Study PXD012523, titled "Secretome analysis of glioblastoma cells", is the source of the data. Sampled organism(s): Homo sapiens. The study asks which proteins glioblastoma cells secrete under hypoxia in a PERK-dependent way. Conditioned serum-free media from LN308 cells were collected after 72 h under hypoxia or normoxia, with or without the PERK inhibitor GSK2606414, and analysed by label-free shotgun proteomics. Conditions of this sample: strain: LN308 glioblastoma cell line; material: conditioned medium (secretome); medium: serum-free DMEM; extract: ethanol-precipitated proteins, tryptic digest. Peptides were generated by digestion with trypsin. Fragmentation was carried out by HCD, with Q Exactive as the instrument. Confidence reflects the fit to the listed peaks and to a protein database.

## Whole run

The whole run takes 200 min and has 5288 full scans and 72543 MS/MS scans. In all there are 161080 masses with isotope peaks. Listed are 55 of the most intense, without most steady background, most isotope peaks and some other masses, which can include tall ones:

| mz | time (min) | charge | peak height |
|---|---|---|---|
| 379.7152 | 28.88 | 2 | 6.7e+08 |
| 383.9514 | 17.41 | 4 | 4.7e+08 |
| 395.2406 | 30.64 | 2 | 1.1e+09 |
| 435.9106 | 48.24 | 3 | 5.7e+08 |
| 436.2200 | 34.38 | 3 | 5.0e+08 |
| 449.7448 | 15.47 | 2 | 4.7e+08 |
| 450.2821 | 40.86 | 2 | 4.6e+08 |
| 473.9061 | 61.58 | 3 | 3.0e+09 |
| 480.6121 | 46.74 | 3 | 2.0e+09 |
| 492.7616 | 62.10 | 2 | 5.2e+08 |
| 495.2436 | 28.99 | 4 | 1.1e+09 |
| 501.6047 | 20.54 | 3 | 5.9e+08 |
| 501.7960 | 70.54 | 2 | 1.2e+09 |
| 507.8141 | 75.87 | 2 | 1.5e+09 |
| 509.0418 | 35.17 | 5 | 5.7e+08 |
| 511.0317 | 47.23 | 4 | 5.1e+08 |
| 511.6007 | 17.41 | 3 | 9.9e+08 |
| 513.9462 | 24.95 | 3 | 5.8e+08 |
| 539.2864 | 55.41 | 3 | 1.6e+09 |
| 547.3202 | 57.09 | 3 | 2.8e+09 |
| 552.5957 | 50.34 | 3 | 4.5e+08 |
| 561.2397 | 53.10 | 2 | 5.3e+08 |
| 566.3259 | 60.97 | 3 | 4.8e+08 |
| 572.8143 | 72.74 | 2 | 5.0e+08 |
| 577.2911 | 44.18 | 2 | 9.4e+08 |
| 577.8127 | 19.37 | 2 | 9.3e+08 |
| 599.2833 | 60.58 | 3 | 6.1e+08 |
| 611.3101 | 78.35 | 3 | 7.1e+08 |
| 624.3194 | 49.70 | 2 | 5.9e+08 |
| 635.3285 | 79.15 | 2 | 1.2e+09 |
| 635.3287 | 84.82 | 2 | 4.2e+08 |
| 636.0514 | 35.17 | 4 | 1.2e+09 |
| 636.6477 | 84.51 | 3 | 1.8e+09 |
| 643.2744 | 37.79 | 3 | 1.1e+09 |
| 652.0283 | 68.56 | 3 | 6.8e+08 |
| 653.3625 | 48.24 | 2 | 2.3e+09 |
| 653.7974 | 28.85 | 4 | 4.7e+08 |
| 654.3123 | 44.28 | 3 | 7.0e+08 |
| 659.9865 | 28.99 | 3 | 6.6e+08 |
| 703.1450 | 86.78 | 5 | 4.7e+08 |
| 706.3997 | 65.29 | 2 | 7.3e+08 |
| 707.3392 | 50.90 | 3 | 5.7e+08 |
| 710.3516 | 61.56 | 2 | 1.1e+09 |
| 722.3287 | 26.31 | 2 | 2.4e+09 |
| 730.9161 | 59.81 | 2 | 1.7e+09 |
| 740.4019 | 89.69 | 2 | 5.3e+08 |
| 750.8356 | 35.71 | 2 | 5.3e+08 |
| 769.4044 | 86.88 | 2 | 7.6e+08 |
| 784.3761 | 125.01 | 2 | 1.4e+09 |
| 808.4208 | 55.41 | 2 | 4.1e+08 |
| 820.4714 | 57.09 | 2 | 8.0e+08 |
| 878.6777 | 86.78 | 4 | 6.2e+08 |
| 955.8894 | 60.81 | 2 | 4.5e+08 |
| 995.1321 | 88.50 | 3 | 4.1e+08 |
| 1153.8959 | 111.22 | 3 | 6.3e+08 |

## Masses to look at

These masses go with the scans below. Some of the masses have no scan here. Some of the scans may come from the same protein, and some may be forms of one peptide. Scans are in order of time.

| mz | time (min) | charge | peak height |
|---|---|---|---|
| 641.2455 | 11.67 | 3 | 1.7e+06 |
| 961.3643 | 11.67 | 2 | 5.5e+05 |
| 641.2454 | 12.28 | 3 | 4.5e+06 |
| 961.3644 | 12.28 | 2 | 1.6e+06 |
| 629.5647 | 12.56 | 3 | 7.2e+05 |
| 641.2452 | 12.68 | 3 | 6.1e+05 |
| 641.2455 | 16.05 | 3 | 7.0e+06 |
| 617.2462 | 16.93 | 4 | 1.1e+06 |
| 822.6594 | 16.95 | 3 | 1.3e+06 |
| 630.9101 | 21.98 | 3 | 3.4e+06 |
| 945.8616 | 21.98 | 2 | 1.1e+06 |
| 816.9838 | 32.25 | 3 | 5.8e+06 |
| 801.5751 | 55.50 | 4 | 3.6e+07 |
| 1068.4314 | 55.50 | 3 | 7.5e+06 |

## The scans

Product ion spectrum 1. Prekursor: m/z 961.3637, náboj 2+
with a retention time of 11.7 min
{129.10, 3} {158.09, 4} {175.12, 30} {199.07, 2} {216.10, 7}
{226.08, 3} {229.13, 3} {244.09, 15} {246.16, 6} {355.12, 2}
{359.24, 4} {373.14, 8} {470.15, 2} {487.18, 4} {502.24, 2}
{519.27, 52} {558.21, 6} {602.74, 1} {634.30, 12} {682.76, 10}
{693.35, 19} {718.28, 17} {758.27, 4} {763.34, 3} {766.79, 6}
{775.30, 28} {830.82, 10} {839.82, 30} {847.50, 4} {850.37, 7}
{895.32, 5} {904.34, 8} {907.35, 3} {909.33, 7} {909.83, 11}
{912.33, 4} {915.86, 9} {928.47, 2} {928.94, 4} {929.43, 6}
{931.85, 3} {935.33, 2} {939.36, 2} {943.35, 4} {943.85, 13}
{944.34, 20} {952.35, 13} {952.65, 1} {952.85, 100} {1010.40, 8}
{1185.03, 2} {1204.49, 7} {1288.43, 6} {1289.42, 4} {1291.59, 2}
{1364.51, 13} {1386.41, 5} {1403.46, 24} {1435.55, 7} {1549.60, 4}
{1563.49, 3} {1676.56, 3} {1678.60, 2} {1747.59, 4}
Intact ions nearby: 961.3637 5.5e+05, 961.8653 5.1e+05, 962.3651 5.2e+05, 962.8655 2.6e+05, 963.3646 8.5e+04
Ions assigned: 175.12 -> y(1) | 246.16 -> y(2) | 359.24 -> y(3) | 519.27 -> y(4) | 634.30 -> y(5) | 763.34 -> y(6) | 850.37 -> y(7) | 1010.40 -> y(8) | 1204.49 -> y(9) | 602.74 -> y(9)++ | 1364.51 -> y(10) | 682.76 -> y(10)++ | 1435.55 -> y(11) | 718.28 -> y(11)++ | 1549.60 -> y(12) | 775.30 -> y(12)++ | 839.82 -> y(13)++ | 904.34 -> y(14)++ | 244.09 -> b(2) | 373.14 -> b(3) | 487.18 -> b(4) | 558.21 -> b(5) | 912.33 -> b(7) | 1288.43 -> b(10) | 1403.46 -> b(11) | 1563.49 -> b(12) | 1676.56 -> b(13) | 158.09 -> y(1)-NH3 | 229.13 -> y(2)-NH3 | 502.24 -> y(4)-NH3 | 766.79 -> y(12)-NH3++ | 830.82 -> y(13)-H2O++ | 226.08 -> b(2)-H2O | 355.12 -> b(3)-H2O | 470.15 -> b(4)-NH3 | 216.10 -> a(2) | 952.35 -> parent-H2O++ | 952.85 -> parent-NH3++
Candidate: NEENAC(+57.02)H(+57.02)C(+57.02)SEDC(+57.02)LAR, 0.90

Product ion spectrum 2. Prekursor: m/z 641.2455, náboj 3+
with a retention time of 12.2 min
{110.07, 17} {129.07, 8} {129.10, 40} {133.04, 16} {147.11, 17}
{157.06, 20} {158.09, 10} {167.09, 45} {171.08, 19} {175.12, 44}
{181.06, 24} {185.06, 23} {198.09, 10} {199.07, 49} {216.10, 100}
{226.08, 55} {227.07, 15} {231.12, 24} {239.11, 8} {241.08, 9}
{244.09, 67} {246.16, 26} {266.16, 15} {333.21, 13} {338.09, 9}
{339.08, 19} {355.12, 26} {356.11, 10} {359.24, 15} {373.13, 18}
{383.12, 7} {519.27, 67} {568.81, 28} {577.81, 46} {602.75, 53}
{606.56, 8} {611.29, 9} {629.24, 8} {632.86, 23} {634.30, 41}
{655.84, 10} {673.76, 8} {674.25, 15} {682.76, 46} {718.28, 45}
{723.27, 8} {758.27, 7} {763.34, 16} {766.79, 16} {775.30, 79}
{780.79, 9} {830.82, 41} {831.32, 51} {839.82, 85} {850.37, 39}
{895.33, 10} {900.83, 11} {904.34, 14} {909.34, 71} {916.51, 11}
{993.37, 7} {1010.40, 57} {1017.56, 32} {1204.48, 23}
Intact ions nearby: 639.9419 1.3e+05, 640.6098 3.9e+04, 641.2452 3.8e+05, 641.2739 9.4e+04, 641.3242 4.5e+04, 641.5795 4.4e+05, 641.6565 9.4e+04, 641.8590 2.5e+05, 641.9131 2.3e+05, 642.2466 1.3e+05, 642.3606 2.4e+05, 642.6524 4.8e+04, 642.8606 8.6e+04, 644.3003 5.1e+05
Same neutral mass as scan 1, at another charge. Recurring here: that scan's y(8), y(9), y(9)++, y(10)++, y(11)++, y(12)++, y(13)++ and y(14)++.
Ions assigned: 175.12 -> y(1) | 246.16 -> y(2) | 359.24 -> y(3) | 519.27 -> y(4) | 634.30 -> y(5) | 763.34 -> y(6) | 850.37 -> y(7) | 1010.40 -> y(8) | 1204.48 -> y(9) | 602.75 -> y(9)++ | 682.76 -> y(10)++ | 718.28 -> y(11)++ | 775.30 -> y(12)++ | 839.82 -> y(13)++ | 904.34 -> y(14)++ | 244.09 -> b(2) | 373.13 -> b(3) | 158.09 -> y(1)-NH3 | 993.37 -> y(8)-NH3 | 673.76 -> y(10)-H2O++ | 674.25 -> y(10)-NH3++ | 766.79 -> y(12)-NH3++ | 830.82 -> y(13)-H2O++ | 831.32 -> y(13)-NH3++ | 895.33 -> y(14)-H2O++ | 226.08 -> b(2)-H2O | 227.07 -> b(2)-NH3 | 355.12 -> b(3)-H2O | 356.11 -> b(3)-NH3 | 216.10 -> a(2) | 110.07 -> imm H | 133.04 -> imm C(cam)
Candidate: NEENAC(+57.02)H(+57.02)C(+57.02)SEDC(+57.02)LAR, 0.90

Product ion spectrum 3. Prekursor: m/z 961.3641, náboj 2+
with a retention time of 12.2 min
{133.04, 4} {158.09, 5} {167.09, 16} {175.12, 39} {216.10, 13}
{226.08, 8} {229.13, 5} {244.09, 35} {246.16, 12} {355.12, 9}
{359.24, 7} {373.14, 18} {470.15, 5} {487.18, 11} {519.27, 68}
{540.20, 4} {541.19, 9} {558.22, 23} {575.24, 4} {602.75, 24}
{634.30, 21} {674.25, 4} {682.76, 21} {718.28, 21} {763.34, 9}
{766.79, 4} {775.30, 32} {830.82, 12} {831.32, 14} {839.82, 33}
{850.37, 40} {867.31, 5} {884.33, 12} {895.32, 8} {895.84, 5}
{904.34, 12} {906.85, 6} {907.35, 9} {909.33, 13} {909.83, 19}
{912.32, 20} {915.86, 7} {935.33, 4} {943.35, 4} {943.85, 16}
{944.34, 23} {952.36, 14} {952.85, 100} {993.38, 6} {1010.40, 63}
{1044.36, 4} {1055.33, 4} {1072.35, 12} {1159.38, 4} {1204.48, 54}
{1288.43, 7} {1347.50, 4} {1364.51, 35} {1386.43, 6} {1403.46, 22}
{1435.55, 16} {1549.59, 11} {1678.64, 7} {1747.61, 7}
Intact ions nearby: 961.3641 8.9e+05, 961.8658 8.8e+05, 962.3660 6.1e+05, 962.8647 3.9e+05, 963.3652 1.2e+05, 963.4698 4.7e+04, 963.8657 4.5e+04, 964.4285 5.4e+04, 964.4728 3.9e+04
Same precursor as scan 1. Shared peaks include that scan's y(10), y(10)++, y(11), y(11)++, y(12), y(12)++, y(13)++ and y(14)++.
Ions assigned: 175.12 -> y(1) | 246.16 -> y(2) | 359.24 -> y(3) | 519.27 -> y(4) | 634.30 -> y(5) | 763.34 -> y(6) | 850.37 -> y(7) | 1010.40 -> y(8) | 1204.48 -> y(9) | 602.75 -> y(9)++ | 1364.51 -> y(10) | 682.76 -> y(10)++ | 1435.55 -> y(11) | 718.28 -> y(11)++ | 1549.59 -> y(12) | 775.30 -> y(12)++ | 1678.64 -> y(13) | 839.82 -> y(13)++ | 904.34 -> y(14)++ | 244.09 -> b(2) | 373.14 -> b(3) | 487.18 -> b(4) | 558.22 -> b(5) | 912.32 -> b(7) | 1072.35 -> b(8) | 1159.38 -> b(9) | 1288.43 -> b(10) | 1403.46 -> b(11) | 1747.61 -> b(14) | 158.09 -> y(1)-NH3 | 229.13 -> y(2)-NH3 | 993.38 -> y(8)-NH3 | 1347.50 -> y(10)-NH3 | 674.25 -> y(10)-NH3++ | 766.79 -> y(12)-NH3++ | 830.82 -> y(13)-H2O++ | 831.32 -> y(13)-NH3++ | 226.08 -> b(2)-H2O | 355.12 -> b(3)-H2O | 470.15 -> b(4)-NH3 | 540.20 -> b(5)-H2O | 541.19 -> b(5)-NH3 | 1055.33 -> b(8)-NH3 | 1386.43 -> b(11)-NH3 | 216.10 -> a(2) | 884.33 -> a(7) | 1044.36 -> a(8) | 952.36 -> parent-H2O++ | 952.85 -> parent-NH3++ | 133.04 -> imm C(cam)
Candidate: NEENAC(+57.02)H(+57.02)C(+57.02)SEDC(+57.02)LAR, 0.90

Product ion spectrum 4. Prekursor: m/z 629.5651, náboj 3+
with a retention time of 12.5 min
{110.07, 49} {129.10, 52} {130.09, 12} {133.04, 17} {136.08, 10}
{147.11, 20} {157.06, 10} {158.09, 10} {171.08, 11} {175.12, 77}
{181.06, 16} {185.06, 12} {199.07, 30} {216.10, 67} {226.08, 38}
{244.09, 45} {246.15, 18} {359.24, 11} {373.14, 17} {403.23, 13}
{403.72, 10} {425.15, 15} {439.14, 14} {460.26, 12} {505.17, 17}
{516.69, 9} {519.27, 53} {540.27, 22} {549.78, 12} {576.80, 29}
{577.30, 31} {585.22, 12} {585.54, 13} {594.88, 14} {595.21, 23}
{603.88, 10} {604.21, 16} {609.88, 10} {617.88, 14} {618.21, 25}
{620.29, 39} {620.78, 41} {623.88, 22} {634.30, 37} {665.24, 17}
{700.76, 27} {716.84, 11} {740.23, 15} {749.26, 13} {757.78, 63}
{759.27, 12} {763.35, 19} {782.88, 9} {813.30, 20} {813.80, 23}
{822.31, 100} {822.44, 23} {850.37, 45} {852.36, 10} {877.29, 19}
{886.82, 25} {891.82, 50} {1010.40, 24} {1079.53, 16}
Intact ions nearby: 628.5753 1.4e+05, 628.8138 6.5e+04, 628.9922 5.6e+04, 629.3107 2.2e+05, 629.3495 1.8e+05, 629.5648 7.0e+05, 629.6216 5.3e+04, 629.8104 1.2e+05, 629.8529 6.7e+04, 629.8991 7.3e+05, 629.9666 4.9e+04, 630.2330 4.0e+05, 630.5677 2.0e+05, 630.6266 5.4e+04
Ions assigned: no ion series assigned
Candidate: unidentified

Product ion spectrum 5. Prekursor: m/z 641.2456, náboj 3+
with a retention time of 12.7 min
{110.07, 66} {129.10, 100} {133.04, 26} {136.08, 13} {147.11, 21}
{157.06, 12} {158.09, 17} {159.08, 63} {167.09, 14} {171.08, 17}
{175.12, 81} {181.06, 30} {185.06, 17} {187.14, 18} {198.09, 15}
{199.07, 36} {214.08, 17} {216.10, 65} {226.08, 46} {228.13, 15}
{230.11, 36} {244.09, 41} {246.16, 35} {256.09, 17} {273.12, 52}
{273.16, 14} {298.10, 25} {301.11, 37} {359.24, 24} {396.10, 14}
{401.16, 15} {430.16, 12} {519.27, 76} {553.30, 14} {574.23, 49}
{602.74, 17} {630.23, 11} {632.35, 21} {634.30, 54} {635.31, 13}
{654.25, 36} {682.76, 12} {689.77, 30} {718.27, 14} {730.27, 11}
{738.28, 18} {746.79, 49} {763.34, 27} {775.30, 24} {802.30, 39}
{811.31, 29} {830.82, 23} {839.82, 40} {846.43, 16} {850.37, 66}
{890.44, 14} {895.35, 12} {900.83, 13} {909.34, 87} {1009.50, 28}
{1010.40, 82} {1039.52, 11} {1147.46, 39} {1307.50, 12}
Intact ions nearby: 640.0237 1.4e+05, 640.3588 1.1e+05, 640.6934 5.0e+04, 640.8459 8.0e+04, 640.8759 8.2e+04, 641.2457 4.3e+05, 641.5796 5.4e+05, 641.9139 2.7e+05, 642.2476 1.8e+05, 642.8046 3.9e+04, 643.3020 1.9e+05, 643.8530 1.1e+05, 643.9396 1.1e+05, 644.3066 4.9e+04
Same neutral mass and time as scan 2, whose y(6), y(7), y(8), y(9)++, y(10)++, y(11)++, y(12)++ and y(13)++ are here too. So this is probably the same peptide, although on its own this scan gives no match.
Ions assigned: no ion series assigned
Candidate: not identified

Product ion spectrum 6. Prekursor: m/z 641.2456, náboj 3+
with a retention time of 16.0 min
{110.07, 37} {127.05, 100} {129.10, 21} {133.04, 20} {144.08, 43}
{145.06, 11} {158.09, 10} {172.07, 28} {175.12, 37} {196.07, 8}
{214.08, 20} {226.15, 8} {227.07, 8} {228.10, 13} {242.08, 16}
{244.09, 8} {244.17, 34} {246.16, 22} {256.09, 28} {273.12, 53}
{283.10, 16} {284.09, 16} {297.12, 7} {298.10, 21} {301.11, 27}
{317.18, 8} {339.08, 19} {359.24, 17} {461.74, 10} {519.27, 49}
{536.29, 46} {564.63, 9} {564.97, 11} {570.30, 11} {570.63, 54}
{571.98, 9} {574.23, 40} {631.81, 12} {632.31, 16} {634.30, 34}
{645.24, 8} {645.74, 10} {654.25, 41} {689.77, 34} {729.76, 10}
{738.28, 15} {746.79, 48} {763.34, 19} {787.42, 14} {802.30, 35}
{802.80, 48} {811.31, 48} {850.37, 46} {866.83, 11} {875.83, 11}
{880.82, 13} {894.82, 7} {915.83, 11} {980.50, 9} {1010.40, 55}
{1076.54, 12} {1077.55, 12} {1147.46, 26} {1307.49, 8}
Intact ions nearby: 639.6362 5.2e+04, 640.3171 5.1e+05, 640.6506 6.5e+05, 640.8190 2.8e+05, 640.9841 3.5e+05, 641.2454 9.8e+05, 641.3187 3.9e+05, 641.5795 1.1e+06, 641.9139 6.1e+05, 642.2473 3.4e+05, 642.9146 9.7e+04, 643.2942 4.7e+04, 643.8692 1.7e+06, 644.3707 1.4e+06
The same precursor as scan 2, but 4 min later. A modification may sit on another residue here, which would move the fragments between the two sites. Shared peaks include that scan's y(1), y(2), y(3), y(4), y(5), y(6), y(7) and y(8).
Ions assigned: 175.12 -> y(1) | 246.16 -> y(2) | 359.24 -> y(3) | 519.27 -> y(4) | 634.30 -> y(5) | 763.34 -> y(6) | 850.37 -> y(7) | 1010.40 -> y(8) | 1147.46 -> y(9) | 574.23 -> y(9)++ | 1307.49 -> y(10) | 654.25 -> y(10)++ | 689.77 -> y(11)++ | 746.79 -> y(12)++ | 811.31 -> y(13)++ | 875.83 -> y(14)++ | 172.07 -> b(1) | 301.11 -> b(2) | 158.09 -> y(1)-NH3 | 645.24 -> y(10)-H2O++ | 645.74 -> y(10)-NH3++ | 738.28 -> y(12)-NH3++ | 802.30 -> y(13)-H2O++ | 802.80 -> y(13)-NH3++ | 866.83 -> y(14)-H2O++ | 283.10 -> b(2)-H2O | 284.09 -> b(2)-NH3 | 144.08 -> a(1) | 273.12 -> a(2) | 244.09 -> EN internal | 298.10 -> C(+57.02)H internal | 110.07 -> imm H | 133.04 -> imm C(cam)
Candidate: (+57.02)-NEENAC(+57.02)HC(+57.02)SEDC(+57.02)LAR, 0.80; alternatively none of these, 0.20

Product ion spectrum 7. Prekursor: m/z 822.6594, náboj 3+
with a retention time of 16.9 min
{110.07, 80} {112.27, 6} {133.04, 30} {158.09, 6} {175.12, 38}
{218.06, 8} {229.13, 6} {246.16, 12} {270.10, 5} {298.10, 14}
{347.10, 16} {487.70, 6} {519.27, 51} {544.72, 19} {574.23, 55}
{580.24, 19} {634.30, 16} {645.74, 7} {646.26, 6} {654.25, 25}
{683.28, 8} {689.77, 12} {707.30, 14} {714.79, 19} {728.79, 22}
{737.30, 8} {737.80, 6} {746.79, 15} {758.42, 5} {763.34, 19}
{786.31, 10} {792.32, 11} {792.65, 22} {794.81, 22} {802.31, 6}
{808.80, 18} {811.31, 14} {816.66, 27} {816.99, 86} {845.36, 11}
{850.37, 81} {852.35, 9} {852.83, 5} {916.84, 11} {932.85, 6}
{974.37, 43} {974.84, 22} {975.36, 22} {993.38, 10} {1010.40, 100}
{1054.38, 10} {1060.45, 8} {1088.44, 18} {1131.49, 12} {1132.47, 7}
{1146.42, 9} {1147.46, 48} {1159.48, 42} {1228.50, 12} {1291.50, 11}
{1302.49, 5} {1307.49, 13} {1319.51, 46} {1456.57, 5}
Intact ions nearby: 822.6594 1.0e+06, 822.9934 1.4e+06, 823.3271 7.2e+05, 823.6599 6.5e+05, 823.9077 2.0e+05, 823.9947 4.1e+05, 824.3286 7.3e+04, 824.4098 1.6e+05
Compared with scan 2, this peptide measures about 544.24 Da heavier. Shared peaks include that scan's y(1), y(2), y(4), y(5), y(6), y(7) and y(8).
Ions assigned: 175.12 -> y(1) | 246.16 -> y(2) | 519.27 -> y(4) | 634.30 -> y(5) | 763.34 -> y(6) | 850.37 -> y(7) | 1010.40 -> y(8) | 1147.46 -> y(9) | 574.23 -> y(9)++ | 1307.49 -> y(10) | 654.25 -> y(10)++ | 689.77 -> y(11)++ | 746.79 -> y(12)++ | 811.31 -> y(13)++ | 932.85 -> y(15)++ | 707.30 -> y(17)+++ | 218.06 -> b(2) | 347.10 -> b(3) | 845.36 -> b(7) | 487.70 -> b(8)++ | 1088.44 -> b(9) | 544.72 -> b(9)++ | 1159.48 -> b(10) | 580.24 -> b(10)++ | 1319.51 -> b(11) | 1456.57 -> b(12) | 728.79 -> b(12)++ | 808.80 -> b(13)++ | 916.84 -> b(15)++ | 1054.38 -> b(17)++ | 1146.42 -> b(19)++ | 158.09 -> y(1)-NH3 | 229.13 -> y(2)-NH3 | 993.38 -> y(8)-NH3 | 645.74 -> y(10)-NH3++ | 802.31 -> y(13)-H2O++ | 1302.49 -> b(11)-NH3 | 133.04 -> a(1) | 1131.49 -> a(10) | 816.66 -> parent-H2O+++ | 816.99 -> parent-NH3+++ | 270.10 -> C(+57.02)H-CO internal | 298.10 -> C(+57.02)H internal | 110.07 -> imm H
Candidate: C(+57.02)GEVRNEENAC(+57.02)HC(+57.02)SEDC(+57.02)LAR, 0.99

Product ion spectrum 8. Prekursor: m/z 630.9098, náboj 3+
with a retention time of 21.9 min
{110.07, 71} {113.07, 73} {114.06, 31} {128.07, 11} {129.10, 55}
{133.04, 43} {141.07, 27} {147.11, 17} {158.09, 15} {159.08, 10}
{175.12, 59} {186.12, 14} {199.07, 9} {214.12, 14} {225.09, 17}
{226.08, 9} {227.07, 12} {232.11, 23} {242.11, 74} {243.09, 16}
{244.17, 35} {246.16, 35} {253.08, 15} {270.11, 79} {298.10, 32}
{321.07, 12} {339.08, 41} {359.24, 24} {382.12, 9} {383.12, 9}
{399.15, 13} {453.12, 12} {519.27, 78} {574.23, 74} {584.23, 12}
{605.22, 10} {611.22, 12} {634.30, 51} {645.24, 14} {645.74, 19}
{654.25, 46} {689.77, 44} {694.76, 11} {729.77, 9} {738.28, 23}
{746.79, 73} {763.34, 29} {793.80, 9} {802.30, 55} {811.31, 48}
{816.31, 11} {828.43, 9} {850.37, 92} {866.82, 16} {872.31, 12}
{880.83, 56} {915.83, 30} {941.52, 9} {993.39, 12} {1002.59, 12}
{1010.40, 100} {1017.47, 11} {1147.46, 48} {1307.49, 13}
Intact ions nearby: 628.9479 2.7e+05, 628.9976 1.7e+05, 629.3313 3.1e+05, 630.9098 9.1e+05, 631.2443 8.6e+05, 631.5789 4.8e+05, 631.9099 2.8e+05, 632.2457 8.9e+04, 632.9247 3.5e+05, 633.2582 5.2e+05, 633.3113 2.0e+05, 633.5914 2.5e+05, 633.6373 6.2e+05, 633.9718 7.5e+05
Against scan 1, the neutral mass is about 31.01 Da lighter. The peaks in common include that scan's y(1), y(2), y(3), y(4), y(5), y(6), y(7) and y(8).
Ions assigned: 175.12 -> y(1) | 246.16 -> y(2) | 359.24 -> y(3) | 519.27 -> y(4) | 634.30 -> y(5) | 763.34 -> y(6) | 850.37 -> y(7) | 1010.40 -> y(8) | 1147.46 -> y(9) | 574.23 -> y(9)++ | 1307.49 -> y(10) | 654.25 -> y(10)++ | 689.77 -> y(11)++ | 746.79 -> y(12)++ | 811.31 -> y(13)++ | 141.07 -> b(1) | 270.11 -> b(2) | 399.15 -> b(3) | 584.23 -> b(5) | 158.09 -> y(1)-NH3 | 645.24 -> y(10)-H2O++ | 645.74 -> y(10)-NH3++ | 738.28 -> y(12)-NH3++ | 802.30 -> y(13)-H2O++ | 866.82 -> y(14)-H2O++ | 253.08 -> b(2)-NH3 | 382.12 -> b(3)-NH3 | 113.07 -> a(1) | 242.11 -> a(2) | 298.10 -> C(+57.02)H internal | 110.07 -> imm H | 133.04 -> imm C(cam)
Candidate: (+26.02)-NEENAC(+57.02)HC(+57.02)SEDC(+57.02)LAR, 0.75; alternatively none of these, 0.25

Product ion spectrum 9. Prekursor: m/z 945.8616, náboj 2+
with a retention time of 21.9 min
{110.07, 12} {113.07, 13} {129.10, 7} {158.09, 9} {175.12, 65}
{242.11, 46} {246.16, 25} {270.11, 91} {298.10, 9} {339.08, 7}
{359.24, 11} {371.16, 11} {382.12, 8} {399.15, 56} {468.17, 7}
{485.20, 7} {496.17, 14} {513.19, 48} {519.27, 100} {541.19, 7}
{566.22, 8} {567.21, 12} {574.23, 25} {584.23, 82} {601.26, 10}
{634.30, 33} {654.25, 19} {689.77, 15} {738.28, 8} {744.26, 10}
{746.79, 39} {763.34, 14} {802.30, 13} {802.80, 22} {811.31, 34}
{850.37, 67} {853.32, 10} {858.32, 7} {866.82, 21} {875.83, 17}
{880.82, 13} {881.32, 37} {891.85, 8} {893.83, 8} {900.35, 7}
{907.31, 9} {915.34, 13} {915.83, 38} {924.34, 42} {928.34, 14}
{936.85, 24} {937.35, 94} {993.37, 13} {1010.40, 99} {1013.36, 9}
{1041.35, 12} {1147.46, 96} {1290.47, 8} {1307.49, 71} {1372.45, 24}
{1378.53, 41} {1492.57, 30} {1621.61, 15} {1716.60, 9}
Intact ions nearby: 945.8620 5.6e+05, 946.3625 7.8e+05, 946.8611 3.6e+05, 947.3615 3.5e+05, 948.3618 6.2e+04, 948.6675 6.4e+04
Compared with scan 1, the neutral mass is about 31.00 Da lighter. Recurring here: that scan's y(1), y(2), y(3), y(4), y(5), y(6), y(7) and y(8). Shifted by that mass: that scan's b(7) to 881.32, b(11) to 1372.45.
Ions assigned: 175.12 -> y(1) | 246.16 -> y(2) | 359.24 -> y(3) | 519.27 -> y(4) | 634.30 -> y(5) | 763.34 -> y(6) | 850.37 -> y(7) | 1010.40 -> y(8) | 1147.46 -> y(9) | 574.23 -> y(9)++ | 1307.49 -> y(10) | 654.25 -> y(10)++ | 1378.53 -> y(11) | 689.77 -> y(11)++ | 1492.57 -> y(12) | 746.79 -> y(12)++ | 1621.61 -> y(13) | 811.31 -> y(13)++ | 875.83 -> y(14)++ | 270.11 -> b(2) | 399.15 -> b(3) | 513.19 -> b(4) | 584.23 -> b(5) | 744.26 -> b(6) | 881.32 -> b(7) | 1041.35 -> b(8) | 1372.45 -> b(11) | 1716.60 -> b(14) | 158.09 -> y(1)-NH3 | 993.37 -> y(8)-NH3 | 1290.47 -> y(10)-NH3 | 738.28 -> y(12)-NH3++ | 802.30 -> y(13)-H2O++ | 802.80 -> y(13)-NH3++ | 866.82 -> y(14)-H2O++ | 382.12 -> b(3)-NH3 | 496.17 -> b(4)-NH3 | 566.22 -> b(5)-H2O | 567.21 -> b(5)-NH3 | 113.07 -> a(1) | 242.11 -> a(2) | 371.16 -> a(3) | 485.20 -> a(4) | 853.32 -> a(7) | 1013.36 -> a(8) | 936.85 -> parent-H2O++ | 937.35 -> parent-NH3++ | 298.10 -> C(+57.02)H internal | 110.07 -> imm H
Candidate: (+26.02)-NEENAC(+57.02)HC(+57.02)SEDC(+57.02)LAR, 0.85; alternatively none of these, 0.15

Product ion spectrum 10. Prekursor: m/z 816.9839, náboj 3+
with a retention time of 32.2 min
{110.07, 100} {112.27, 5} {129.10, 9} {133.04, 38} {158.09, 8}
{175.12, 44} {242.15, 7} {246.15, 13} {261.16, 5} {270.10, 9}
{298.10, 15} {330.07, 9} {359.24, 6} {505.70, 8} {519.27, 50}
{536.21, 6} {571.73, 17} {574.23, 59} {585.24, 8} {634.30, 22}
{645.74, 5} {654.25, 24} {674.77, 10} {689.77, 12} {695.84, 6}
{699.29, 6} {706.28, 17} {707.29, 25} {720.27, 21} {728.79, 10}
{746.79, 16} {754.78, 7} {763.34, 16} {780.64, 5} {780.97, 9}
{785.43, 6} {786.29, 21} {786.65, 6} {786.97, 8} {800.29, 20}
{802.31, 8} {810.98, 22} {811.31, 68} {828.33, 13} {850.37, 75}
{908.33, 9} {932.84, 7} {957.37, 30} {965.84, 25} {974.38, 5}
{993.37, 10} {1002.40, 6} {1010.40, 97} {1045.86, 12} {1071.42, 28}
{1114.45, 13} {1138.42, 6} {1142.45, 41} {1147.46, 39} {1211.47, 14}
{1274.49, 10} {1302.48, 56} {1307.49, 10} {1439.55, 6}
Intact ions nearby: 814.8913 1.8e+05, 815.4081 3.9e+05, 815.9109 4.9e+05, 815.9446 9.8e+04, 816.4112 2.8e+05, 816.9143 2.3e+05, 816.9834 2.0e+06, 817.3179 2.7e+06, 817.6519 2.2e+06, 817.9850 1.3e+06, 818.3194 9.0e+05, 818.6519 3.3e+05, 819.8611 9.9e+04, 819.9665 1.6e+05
Compared with scan 7, the neutral mass is about 17.03 Da lighter. Recurring here: scan 7's y(9), y(9)++, y(10), y(10)++, y(11)++, y(12)++, y(13)++ and y(17)+++. Moved by the same mass, divided by the ion's charge: scan 7's b(3) to 330.07, b(7) to 828.33, b(9) to 1071.42, b(9)++ to 536.21, b(10) to 1142.45.
Ions assigned: 175.12 -> y(1) | 246.15 -> y(2) | 359.24 -> y(3) | 519.27 -> y(4) | 634.30 -> y(5) | 763.34 -> y(6) | 850.37 -> y(7) | 1010.40 -> y(8) | 505.70 -> y(8)++ | 1147.46 -> y(9) | 574.23 -> y(9)++ | 1307.49 -> y(10) | 654.25 -> y(10)++ | 689.77 -> y(11)++ | 746.79 -> y(12)++ | 811.31 -> y(13)++ | 707.29 -> y(17)+++ | 330.07 -> b(3) | 585.24 -> b(5) | 699.29 -> b(6) | 828.33 -> b(7) | 957.37 -> b(8) | 1071.42 -> b(9) | 536.21 -> b(9)++ | 1142.45 -> b(10) | 571.73 -> b(10)++ | 1302.48 -> b(11) | 1439.55 -> b(12) | 720.27 -> b(12)++ | 800.29 -> b(13)++ | 908.33 -> b(15)++ | 965.84 -> b(16)++ | 1045.86 -> b(17)++ | 158.09 -> y(1)-NH3 | 993.37 -> y(8)-NH3 | 645.74 -> y(10)-NH3++ | 802.31 -> y(13)-H2O++ | 1002.40 -> y(16)-NH3++ | 1114.45 -> a(10) | 1274.49 -> a(11) | 810.98 -> parent-H2O+++ | 270.10 -> C(+57.02)H-CO internal | 298.10 -> C(+57.02)H internal | 110.07 -> imm H | 133.04 -> imm C(cam)
Candidate: C(+39.99)GEVRNEENAC(+57.02)HC(+57.02)SEDC(+57.02)LAR, 0.70; alternatively none of these, 0.30

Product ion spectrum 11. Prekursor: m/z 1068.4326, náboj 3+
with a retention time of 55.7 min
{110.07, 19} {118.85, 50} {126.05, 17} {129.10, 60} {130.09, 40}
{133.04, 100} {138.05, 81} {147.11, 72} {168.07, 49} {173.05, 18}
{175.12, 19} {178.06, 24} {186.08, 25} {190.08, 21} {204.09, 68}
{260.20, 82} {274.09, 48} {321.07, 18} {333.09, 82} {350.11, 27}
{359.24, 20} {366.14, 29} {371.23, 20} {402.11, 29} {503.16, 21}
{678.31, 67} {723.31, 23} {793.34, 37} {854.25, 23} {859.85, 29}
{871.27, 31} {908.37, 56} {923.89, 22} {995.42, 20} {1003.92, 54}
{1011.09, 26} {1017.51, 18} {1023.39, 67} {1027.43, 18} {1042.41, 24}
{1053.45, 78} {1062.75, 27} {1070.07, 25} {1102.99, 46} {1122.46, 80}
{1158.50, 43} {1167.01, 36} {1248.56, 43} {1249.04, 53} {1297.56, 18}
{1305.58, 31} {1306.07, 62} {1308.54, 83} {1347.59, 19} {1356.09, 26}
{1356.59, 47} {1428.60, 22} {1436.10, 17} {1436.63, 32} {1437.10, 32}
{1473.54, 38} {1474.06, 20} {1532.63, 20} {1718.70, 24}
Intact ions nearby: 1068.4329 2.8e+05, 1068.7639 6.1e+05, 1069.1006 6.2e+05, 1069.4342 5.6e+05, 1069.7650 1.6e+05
Ions assigned: 147.11 -> y(1) | 260.20 -> y(2) | 678.31 -> y(5) | 793.34 -> y(6) | 908.37 -> y(7) | 1023.39 -> y(8) | 1122.46 -> y(9) | 1308.54 -> y(10) | 723.31 -> y(11)++ | 1532.63 -> y(12) | 1718.70 -> y(14) | 859.85 -> y(14)++ | 923.89 -> y(15)++ | 1003.92 -> y(16)++ | 1053.45 -> y(17)++ | 1102.99 -> y(18)++ | 1167.01 -> y(19)++ | 1248.56 -> y(20)++ | 1305.58 -> y(21)++ | 1356.09 -> y(22)++ | 1436.10 -> y(23)++ | 173.05 -> b(2) | 333.09 -> b(3) | 871.27 -> b(7) | 129.10 -> y(1)-H2O | 130.09 -> y(1)-NH3 | 371.23 -> y(3)-H2O | 995.42 -> y(16)-NH3++ | 1158.50 -> y(19)-NH3++ | 1347.59 -> y(22)-NH3++ | 854.25 -> b(7)-NH3 | 1062.75 -> parent-NH3+++ | 321.07 -> C(+57.02)C(+57.02) internal | 110.07 -> imm H | 133.04 -> imm C(cam) | 1356.59 -> y(22)++ isotope
Candidate: GDC(+57.02)C(+57.02)TNYQVVC(+57.02)KGESHWVDDDC(+57.02)EEIK, 0.99

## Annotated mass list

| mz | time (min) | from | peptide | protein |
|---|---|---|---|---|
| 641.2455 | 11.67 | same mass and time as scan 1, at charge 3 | NEENAC(+57.02)H(+57.02)C(+57.02)SEDC(+57.02)LAR | ENPP2 |
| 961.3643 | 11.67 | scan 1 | NEENAC(+57.02)H(+57.02)C(+57.02)SEDC(+57.02)LAR | ENPP2 |
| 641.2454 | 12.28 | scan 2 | NEENAC(+57.02)H(+57.02)C(+57.02)SEDC(+57.02)LAR | ENPP2 |
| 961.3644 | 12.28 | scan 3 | NEENAC(+57.02)H(+57.02)C(+57.02)SEDC(+57.02)LAR | ENPP2 |
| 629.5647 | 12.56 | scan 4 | not assigned | - |
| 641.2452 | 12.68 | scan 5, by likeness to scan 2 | NEENAC(+57.02)H(+57.02)C(+57.02)SEDC(+57.02)LAR | ENPP2 |
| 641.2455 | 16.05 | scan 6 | (+57.02)-NEENAC(+57.02)HC(+57.02)SEDC(+57.02)LAR (uncertain) | ENPP2, if the peptide is right |
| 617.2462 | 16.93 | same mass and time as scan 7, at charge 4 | C(+57.02)GEVRNEENAC(+57.02)HC(+57.02)SEDC(+57.02)LAR | ENPP2 |
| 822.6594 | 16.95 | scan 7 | C(+57.02)GEVRNEENAC(+57.02)HC(+57.02)SEDC(+57.02)LAR | ENPP2 |
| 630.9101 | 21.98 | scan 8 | (+26.02)-NEENAC(+57.02)HC(+57.02)SEDC(+57.02)LAR (uncertain) | ENPP2, if the peptide is right |
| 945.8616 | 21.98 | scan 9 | (+26.02)-NEENAC(+57.02)HC(+57.02)SEDC(+57.02)LAR | ENPP2 |
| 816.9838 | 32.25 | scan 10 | C(+39.99)GEVRNEENAC(+57.02)HC(+57.02)SEDC(+57.02)LAR (uncertain) | ENPP2, if the peptide is right |
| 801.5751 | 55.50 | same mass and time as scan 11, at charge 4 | GDC(+57.02)C(+57.02)TNYQVVC(+57.02)KGESHWVDDDC(+57.02)EEIK | ENPP2 |
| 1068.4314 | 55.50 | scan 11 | GDC(+57.02)C(+57.02)TNYQVVC(+57.02)KGESHWVDDDC(+57.02)EEIK | ENPP2 |

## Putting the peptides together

- Scans 1, 2, 3, 7, 9 and 11: 3 peptides of Autotaxin (ENPP2, Q13822). These scans cover residues 108-153 of its 863 residues. Scans 6, 8 and 10 may belong here too.